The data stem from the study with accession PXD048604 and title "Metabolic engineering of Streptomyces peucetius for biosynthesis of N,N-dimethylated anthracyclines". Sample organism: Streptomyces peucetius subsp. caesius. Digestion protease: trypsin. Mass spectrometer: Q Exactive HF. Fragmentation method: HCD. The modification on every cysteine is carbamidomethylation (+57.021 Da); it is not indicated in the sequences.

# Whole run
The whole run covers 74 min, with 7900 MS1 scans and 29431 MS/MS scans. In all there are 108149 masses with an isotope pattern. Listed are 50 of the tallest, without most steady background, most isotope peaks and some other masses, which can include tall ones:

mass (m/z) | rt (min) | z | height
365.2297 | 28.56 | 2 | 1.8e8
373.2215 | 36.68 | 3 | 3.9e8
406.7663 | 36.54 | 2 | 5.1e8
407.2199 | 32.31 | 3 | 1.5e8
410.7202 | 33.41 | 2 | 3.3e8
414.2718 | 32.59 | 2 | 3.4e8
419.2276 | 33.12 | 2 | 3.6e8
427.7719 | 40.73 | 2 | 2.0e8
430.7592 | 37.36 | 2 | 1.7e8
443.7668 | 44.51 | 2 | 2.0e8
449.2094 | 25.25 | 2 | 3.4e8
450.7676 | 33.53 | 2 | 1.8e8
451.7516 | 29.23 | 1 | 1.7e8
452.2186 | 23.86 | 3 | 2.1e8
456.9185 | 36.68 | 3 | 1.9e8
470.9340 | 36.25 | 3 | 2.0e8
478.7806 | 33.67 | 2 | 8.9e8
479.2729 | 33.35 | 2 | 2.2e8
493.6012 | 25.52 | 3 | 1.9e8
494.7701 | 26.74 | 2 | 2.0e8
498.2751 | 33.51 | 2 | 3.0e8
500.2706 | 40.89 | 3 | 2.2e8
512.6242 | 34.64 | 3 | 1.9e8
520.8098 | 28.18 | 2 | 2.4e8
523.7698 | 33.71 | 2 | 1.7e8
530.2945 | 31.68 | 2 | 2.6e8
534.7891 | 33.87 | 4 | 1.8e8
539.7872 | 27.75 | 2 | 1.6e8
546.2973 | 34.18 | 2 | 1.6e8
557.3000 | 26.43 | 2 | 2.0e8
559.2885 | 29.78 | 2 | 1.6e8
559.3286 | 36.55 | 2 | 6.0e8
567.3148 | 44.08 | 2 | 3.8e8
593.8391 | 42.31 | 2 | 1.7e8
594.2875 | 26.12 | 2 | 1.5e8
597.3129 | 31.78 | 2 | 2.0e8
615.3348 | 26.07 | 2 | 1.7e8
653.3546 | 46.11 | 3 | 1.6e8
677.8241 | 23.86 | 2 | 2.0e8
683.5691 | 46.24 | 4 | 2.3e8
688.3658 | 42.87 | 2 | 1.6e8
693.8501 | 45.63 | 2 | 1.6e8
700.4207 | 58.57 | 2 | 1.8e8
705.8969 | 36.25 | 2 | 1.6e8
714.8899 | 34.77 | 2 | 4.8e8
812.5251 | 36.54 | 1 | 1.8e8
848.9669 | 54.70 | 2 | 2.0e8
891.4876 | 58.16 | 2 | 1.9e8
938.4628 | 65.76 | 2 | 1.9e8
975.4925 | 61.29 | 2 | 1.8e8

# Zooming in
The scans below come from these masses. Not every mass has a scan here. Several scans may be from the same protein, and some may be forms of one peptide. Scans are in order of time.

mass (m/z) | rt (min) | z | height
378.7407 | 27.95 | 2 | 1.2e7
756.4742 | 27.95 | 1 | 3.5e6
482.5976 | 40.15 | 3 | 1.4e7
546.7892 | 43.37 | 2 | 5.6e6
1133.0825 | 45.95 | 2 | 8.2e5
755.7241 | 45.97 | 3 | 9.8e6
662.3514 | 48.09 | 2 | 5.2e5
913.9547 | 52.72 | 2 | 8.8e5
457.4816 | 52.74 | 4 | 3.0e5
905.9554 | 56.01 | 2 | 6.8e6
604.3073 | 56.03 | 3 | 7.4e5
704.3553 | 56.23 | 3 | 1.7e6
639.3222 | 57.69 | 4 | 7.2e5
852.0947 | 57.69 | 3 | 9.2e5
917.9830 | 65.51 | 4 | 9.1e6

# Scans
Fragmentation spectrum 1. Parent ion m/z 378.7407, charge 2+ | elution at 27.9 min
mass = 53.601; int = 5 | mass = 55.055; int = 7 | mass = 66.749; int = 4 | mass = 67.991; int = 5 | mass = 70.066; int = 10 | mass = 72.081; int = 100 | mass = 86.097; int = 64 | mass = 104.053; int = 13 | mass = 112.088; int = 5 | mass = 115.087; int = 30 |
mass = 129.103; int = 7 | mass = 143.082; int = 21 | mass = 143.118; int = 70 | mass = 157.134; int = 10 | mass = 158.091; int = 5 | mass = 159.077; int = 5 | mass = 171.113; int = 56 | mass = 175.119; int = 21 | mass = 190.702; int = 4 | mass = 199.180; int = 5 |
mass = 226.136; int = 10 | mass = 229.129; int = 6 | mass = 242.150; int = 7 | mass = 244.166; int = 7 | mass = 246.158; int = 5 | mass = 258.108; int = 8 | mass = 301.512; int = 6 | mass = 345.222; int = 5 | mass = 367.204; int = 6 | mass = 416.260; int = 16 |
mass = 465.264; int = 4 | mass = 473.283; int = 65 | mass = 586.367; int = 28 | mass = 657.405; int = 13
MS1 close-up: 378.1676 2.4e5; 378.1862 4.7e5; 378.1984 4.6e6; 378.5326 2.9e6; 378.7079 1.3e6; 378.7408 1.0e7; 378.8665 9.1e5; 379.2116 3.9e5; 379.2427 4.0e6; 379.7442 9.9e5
Leading candidate: VALGAVAR (secure, 99%)
Explained peaks: 72.081 Imm-V | 86.097 Imm-L/I | 112.088 Imm-R-NH3 | 143.118 a2 | 158.091 y1-NH3 | 171.113 b2 | 175.119 y1 | 229.129 y2-NH3 | 242.150 int(ALG) | 246.158 y2 | 345.222 y3 | 416.260 y4 | 473.283 y5 | 586.367 y6 | 657.405 y7

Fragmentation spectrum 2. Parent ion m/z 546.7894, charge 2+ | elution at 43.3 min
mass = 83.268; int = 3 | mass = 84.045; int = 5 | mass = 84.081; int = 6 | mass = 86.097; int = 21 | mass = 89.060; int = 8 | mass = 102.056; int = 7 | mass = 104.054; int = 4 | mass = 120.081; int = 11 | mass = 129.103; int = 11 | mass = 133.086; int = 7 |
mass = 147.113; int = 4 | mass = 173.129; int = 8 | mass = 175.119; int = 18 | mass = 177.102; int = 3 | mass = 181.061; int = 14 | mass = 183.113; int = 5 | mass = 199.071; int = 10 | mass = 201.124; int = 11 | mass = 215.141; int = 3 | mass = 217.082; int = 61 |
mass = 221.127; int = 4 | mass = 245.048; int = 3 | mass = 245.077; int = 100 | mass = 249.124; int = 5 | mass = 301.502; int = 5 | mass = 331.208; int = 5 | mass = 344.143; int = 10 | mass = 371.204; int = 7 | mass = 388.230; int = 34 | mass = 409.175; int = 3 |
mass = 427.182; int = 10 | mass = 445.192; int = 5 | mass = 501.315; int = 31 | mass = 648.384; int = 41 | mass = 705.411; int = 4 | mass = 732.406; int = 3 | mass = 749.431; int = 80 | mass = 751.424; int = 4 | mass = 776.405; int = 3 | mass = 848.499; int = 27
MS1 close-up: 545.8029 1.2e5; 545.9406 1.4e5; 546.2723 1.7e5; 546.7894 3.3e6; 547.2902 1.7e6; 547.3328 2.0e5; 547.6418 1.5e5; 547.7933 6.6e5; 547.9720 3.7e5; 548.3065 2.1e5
Leading candidate: DEVTFLGGVR (uncertain, 50%) or DEVTFIGGVR (uncertain, 50%)
The sequence fits with Ile and with Leu.
Explained peaks (best match): 84.045 Imm-E-H2O | 86.097 Imm-L/I | 102.056 Imm-E | 120.081 Imm-F | 173.129 int(VT-CO) | 175.119 y1 | 183.113 int(VT-H2O) | 201.124 int(VT) | 217.082 a2 | 221.127 int(TF-CO) | 245.077 b2 | 249.124 int(TF) | 331.208 y3 | 344.143 b3 | 371.204 y4-NH3 | 388.230 y4 | 427.182 b4-H2O | 445.192 b4 | 501.315 y5 | 648.384 y6 | 732.406 y7-NH3 | 749.431 y7 | 848.499 y8

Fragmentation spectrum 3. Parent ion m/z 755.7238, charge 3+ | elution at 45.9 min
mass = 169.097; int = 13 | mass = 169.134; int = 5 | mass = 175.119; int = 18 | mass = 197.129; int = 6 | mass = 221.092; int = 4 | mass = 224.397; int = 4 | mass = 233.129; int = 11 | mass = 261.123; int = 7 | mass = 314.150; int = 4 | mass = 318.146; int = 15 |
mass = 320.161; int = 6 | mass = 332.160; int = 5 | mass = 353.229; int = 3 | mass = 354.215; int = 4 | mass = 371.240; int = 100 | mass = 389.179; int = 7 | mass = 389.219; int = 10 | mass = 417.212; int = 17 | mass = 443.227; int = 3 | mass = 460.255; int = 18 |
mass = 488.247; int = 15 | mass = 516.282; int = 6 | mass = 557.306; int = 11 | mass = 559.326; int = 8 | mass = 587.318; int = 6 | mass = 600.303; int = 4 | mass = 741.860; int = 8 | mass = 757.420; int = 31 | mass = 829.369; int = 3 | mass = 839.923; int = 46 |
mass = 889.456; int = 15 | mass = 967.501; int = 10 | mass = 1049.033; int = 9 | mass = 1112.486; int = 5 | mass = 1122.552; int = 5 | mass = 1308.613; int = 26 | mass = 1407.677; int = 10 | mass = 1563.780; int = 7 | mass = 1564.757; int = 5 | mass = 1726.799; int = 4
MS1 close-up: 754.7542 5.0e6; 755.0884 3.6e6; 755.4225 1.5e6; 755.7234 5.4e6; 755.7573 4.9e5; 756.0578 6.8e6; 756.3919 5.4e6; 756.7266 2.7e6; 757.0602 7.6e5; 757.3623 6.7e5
Leading candidate: APYGVVPVPADEERLDADPVR (secure, 99%)
Explained peaks: 169.097 b2 | 169.134 int(VP-CO) | 175.119 y1 | 197.129 int(VP) | 221.092 int(YG) | 233.129 int(PY-CO) | 261.123 int(PY) | 314.150 b3-H2O | 318.146 int(PYG) | 320.161 int(YGV) | 332.160 b3 | 353.229 y3-H2O | 354.215 y3-NH3 | 371.240 y3 | 389.179 b4 | 417.212 int(PYGV) | 460.255 a5 | 488.247 b5 | 516.282 int(PYGVV) | 557.306 y5 | 559.326 a6 | 587.318 b6 | 600.303 y10 2+ | 741.860 y13 2+ | 839.923 y15 2+ | 889.456 y16 2+ | 967.501 y18 2+ | 1049.033 y19 2+ | 1563.780 y14-H2O | 1564.757 y14-NH3

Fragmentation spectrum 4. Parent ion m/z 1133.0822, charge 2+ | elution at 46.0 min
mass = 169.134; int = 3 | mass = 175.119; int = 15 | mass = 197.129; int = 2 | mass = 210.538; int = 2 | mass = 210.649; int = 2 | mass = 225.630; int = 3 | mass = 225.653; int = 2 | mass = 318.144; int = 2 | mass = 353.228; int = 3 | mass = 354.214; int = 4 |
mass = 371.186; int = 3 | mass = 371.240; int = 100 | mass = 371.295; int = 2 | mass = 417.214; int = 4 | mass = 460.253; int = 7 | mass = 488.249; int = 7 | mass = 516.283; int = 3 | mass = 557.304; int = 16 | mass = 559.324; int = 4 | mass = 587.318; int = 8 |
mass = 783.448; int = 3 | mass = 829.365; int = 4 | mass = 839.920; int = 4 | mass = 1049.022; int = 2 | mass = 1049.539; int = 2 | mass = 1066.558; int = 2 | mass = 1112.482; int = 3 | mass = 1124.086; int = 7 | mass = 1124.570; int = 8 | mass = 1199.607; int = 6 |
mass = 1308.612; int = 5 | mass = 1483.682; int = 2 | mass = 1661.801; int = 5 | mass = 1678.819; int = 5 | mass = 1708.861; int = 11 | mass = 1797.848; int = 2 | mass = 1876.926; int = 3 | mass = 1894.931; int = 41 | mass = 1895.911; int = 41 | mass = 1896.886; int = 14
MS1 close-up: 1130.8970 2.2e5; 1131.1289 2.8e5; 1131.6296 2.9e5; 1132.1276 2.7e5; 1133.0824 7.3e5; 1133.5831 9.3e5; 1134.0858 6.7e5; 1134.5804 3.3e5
The same neutral mass as scan 3, at another charge and at about the same time. Recurring here: scan 3's b5, b6, y1, y3, y5, y15 2+ and y19 2+.
Leading candidate: APYGVVPVPADEERLDADPVR (probable, 90%)
Explained peaks: 169.134 int(VP-CO) | 175.119 y1 | 197.129 int(VP) | 318.144 int(PYG) | 353.228 y3-H2O | 354.214 y3-NH3 | 371.240 y3 | 417.214 int(PYGV) | 460.253 a5 | 488.249 b5 | 516.283 int(PYGVV) | 557.304 y5 | 559.324 a6 | 587.318 b6 | 783.448 b8 | 839.920 y15 2+ | 1049.022 y19 2+ | 1066.558 b11 | 1124.086 precursor-H2O 2+ | 1124.570 precursor-NH3 2+ | 1199.607 y10 | 1661.801 y15-NH3 | 1678.819 y15 | 1708.861 b16 | 1876.926 b18-H2O | 1894.931 b18

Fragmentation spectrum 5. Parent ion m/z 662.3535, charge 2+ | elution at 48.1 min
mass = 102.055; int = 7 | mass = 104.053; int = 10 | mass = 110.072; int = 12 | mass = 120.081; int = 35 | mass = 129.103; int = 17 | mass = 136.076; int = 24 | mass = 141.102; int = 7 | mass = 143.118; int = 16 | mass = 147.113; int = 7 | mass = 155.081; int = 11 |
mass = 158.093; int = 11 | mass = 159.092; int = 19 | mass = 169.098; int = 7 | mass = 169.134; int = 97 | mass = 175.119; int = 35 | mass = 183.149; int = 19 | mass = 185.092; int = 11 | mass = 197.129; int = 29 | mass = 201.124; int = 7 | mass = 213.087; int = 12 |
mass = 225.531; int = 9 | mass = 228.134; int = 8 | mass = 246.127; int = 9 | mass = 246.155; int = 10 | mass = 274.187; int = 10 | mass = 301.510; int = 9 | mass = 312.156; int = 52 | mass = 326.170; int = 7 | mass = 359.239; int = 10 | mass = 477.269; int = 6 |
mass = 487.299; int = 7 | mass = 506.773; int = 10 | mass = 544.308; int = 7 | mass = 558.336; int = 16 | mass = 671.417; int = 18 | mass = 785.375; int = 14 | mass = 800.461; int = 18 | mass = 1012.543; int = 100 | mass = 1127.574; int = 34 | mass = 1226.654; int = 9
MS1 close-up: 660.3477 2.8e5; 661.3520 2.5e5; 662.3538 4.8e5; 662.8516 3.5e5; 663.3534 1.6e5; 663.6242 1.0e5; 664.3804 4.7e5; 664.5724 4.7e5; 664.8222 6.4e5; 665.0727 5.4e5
Leading candidate: PVDPDELAQLAR (secure, 99%)
Explained peaks: 102.055 Imm-E | 158.093 y1-NH3 | 169.134 a2 | 175.119 y1 | 185.092 int(DP-CO) | 197.129 b2 | 213.087 int(DP) | 246.155 y2 | 312.156 b3 | 359.239 y3 | 487.299 y4 | 506.773 y9 2+ | 558.336 y5 | 671.417 y6 | 800.461 y7 | 1012.543 y9 | 1127.574 y10 | 1226.654 y11

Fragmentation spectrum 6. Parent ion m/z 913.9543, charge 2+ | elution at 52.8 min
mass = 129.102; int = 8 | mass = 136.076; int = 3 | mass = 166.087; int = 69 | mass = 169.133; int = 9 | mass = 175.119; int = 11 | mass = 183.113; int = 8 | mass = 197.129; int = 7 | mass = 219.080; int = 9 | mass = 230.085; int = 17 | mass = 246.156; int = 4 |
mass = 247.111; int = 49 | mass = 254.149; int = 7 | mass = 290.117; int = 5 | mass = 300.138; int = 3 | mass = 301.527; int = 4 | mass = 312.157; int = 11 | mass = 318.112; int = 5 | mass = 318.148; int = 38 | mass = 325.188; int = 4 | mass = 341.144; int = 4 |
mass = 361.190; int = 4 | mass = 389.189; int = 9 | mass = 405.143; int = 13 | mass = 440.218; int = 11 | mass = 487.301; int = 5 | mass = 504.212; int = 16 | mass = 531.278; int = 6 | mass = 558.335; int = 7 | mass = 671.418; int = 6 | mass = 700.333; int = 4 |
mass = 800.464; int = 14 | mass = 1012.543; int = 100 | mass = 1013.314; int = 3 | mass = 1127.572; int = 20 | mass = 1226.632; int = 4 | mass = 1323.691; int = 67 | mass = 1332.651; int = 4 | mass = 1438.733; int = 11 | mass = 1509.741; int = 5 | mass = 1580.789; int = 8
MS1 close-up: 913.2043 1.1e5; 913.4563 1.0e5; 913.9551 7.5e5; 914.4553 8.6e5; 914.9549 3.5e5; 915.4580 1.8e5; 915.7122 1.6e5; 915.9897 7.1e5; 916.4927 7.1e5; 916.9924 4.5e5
Against scan 5, this peptide measures about 503.20 Da heavier. The peaks in common include scan 5's y2, y4, y5, y6, y7, y9, y10 and y11. Moved by the same mass: that scan's b2 to 700.333 (b7 here).
Leading candidate: VM[Oxidation]AADPVDPDELAQLAR (secure, 99%)
Explained peaks: 169.133 int(PV-CO) | 175.119 y1 | 183.113 b2-CH4SO | 197.129 int(PV) | 219.080 int(M[Oxidation]A) | 246.156 y2 | 247.111 b2 | 254.149 b3-CH4SO | 290.117 int(M[Oxidation]AA) | 300.138 b3-H2O | 312.157 int(DPV) | 318.148 b3 | 325.188 b4-CH4SO | 361.190 a4 | 389.189 b4 | 405.143 int(M[Oxidation]AAD) | 440.218 b5-CH4SO | 487.301 y4 | 504.212 b5 | 558.335 y5 | 671.418 y6 | 700.333 b7 | 800.464 y7 | 1012.543 y9 | 1127.572 y10 | 1226.632 y11 | 1323.691 y12 | 1438.733 y13 | 1509.741 y14 | 1580.789 y15

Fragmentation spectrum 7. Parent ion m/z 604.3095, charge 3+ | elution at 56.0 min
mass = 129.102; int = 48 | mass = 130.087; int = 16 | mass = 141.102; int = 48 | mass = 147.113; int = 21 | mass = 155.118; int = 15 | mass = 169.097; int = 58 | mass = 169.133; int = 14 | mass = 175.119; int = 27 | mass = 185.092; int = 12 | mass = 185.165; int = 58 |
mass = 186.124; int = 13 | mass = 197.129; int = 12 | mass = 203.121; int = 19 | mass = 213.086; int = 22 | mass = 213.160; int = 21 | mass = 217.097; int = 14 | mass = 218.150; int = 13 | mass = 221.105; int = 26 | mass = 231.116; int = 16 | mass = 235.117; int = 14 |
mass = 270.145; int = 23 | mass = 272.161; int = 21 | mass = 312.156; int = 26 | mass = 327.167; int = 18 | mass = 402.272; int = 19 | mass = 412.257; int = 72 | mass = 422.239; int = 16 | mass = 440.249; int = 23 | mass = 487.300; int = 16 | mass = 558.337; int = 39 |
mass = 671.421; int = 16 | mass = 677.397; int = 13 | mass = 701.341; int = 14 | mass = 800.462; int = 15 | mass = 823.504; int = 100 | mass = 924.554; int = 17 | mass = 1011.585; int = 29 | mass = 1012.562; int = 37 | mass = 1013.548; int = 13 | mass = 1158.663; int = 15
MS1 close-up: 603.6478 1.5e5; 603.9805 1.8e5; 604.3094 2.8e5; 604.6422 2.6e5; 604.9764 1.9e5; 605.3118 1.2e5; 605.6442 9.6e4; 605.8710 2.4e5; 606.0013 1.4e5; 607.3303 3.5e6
Relative to scan 6, this peptide measures about 15.99 Da lighter. Shared peaks include that scan's y1, y4, y5, y6 and y7.
Leading candidate: VMAADPVDPDELAQLAR (probable, 90%)
Explained peaks: 175.119 y1 | 203.121 a2 | 231.116 b2 | 487.300 y4 | 558.337 y5 | 671.421 y6 | 800.462 y7

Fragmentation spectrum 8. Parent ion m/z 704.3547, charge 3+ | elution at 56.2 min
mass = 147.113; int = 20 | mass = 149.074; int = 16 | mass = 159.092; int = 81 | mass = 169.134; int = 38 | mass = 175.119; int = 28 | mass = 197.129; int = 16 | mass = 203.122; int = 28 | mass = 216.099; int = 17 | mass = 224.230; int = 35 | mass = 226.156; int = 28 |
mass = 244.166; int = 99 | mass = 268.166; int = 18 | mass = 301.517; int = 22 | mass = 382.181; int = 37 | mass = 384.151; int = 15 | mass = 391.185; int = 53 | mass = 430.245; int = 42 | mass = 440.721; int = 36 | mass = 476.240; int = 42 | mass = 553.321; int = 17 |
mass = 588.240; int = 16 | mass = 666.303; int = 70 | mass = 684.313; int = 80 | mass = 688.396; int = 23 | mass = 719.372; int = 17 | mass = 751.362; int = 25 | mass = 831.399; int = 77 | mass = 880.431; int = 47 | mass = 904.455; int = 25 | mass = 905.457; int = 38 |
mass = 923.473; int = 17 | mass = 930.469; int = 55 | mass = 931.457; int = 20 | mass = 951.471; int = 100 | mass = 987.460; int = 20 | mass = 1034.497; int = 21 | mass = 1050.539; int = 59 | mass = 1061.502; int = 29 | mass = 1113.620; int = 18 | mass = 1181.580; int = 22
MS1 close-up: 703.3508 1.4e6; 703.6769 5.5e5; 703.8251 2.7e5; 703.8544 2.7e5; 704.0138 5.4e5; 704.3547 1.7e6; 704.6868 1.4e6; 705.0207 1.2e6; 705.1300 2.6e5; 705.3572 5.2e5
Leading candidate: HGLTMGSPVAVMVGNTEWPK (secure, 99%)
Explained peaks: 147.113 y1 | 159.092 Imm-W | 169.134 int(PV-CO) | 197.129 int(PV) | 216.099 int(NT) | 226.156 y2-H2O | 244.166 y2 | 268.166 int(PVA) | 382.181 b8-H2O 2+ | 391.185 b8 2+ | 430.245 y3 | 440.721 b9 2+ | 476.240 b10 2+ | 666.303 b7-H2O | 684.313 b7 | 831.399 y7 | 880.431 b9 | 923.473 a10 | 930.469 y8 | 951.471 b10 | 1050.539 b11 | 1061.502 y9 | 1181.580 b12

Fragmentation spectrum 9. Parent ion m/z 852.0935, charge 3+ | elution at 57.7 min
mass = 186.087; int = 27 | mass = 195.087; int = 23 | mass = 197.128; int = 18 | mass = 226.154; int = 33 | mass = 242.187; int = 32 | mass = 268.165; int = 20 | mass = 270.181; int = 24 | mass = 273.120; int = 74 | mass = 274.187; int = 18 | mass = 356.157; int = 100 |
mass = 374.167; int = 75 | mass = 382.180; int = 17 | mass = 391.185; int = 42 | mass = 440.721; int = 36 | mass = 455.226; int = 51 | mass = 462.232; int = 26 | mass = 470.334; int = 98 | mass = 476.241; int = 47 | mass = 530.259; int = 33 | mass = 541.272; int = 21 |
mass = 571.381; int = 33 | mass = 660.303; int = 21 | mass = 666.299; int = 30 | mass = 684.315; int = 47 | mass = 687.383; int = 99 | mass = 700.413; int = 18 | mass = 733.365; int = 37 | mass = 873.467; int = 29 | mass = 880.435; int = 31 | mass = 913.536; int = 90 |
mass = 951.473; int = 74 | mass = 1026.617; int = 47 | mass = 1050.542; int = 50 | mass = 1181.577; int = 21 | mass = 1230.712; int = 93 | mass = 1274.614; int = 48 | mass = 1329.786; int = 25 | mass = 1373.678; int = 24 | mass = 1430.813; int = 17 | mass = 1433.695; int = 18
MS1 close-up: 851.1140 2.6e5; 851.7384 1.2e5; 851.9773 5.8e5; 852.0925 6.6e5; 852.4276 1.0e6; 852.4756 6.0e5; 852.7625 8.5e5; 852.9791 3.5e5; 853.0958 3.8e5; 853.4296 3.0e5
Compared with scan 8, the neutral mass is about 443.22 Da heavier. The peaks in common include scan 8's b7, b8 2+, b9, b9 2+, b10, b10 2+, b11 and b12. Moved by the same mass: scan 8's y2 to 687.383 (y5 here), y3 to 873.467 (y6 here), y7 to 1274.614 (y10 here), y8 to 1373.678 (y11 here).
Leading candidate: HGLTMGSPVAVMVGNTEWPKWEK (secure, 99%)
Explained peaks: 195.087 b2 | 268.165 int(PVA) | 270.181 int(VAV) | 273.120 int(GNT) | 382.180 b8-H2O 2+ | 391.185 b8 2+ | 440.721 b9 2+ | 462.232 y3 | 476.241 b10 2+ | 666.299 b7-H2O | 684.315 b7 | 687.383 y5 | 873.467 y6 | 880.435 b9 | 951.473 b10 | 1050.542 b11 | 1181.577 b12 | 1274.614 y10 | 1373.678 y11 | 1433.695 b15-H2O

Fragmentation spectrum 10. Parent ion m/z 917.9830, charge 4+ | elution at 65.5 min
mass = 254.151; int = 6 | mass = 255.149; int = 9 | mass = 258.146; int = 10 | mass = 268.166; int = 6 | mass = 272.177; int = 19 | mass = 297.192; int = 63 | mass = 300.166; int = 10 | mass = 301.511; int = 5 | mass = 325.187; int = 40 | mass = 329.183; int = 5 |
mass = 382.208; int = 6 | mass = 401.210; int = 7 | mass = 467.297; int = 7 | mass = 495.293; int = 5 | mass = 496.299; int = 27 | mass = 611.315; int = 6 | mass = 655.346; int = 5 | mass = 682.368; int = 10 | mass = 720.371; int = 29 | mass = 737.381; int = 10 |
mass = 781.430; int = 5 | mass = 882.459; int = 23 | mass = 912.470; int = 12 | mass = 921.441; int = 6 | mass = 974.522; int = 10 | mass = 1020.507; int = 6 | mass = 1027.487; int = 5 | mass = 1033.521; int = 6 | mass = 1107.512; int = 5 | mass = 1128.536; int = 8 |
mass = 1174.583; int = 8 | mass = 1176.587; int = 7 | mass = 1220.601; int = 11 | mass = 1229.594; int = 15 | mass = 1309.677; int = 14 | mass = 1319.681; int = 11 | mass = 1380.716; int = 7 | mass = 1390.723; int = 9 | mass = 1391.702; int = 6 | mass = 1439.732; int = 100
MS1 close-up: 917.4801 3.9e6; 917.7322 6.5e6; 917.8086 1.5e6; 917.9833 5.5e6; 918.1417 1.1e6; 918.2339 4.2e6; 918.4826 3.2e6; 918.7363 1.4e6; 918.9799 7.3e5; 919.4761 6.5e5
Leading candidate: WLTAGESHGPALVATLEGLPAGVPITTDMVADHLAR isolated at M+2 (probable, 90%)
Explained peaks: 254.151 int(GVP) | 268.166 int(GLP) | 272.177 a2 | 300.166 b2 | 325.187 int(PAGV) | 382.208 y7-H2O 2+ | 496.299 y4 | 611.315 y5 | 682.368 y6 | 720.371 y13 2+ | 737.381 b15-H2O 2+ | 781.430 y7 | 882.459 y17 2+ | 912.470 y8 | 1027.487 y9 | 1107.512 b11 | 1128.536 y10 | 1220.601 b12 | 1229.594 y11 | 1319.681 b13 | 1390.723 b14 | 1439.732 y13

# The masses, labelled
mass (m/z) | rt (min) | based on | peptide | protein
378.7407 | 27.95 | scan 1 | VALGAVAR | aroC
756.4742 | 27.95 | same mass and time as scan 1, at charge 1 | VALGAVAR | aroC
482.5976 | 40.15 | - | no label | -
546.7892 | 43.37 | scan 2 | DEVTFLGGVR (I or L uncertain) | aroC
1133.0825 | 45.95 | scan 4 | APYGVVPVPADEERLDADPVR | aroC
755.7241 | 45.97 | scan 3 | APYGVVPVPADEERLDADPVR | aroC
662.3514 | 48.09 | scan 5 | PVDPDELAQLAR | aroC
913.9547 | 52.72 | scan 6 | VM[Oxidation]AADPVDPDELAQLAR | aroC
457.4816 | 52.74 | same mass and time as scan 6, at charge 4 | VM[Oxidation]AADPVDPDELAQLAR | aroC
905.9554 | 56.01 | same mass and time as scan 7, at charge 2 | VMAADPVDPDELAQLAR | aroC
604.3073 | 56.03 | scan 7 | VMAADPVDPDELAQLAR | aroC
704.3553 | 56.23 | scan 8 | HGLTMGSPVAVMVGNTEWPK | aroC
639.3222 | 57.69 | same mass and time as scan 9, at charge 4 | HGLTMGSPVAVMVGNTEWPKWEK | aroC
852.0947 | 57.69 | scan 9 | HGLTMGSPVAVMVGNTEWPKWEK | aroC
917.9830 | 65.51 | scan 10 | WLTAGESHGPALVATLEGLPAGVPITTDMVADHLAR isolated at M+2 | aroC

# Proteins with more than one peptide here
- Scans 1, 2, 3, 4, 5, 6, 7, 8, 9 and 10: 8 peptides of Chorismate synthase (aroC, A0ABY6I2N3). These scans cover residues 6-41, 57-106, 147-154 and 177-197 of its 394 residues.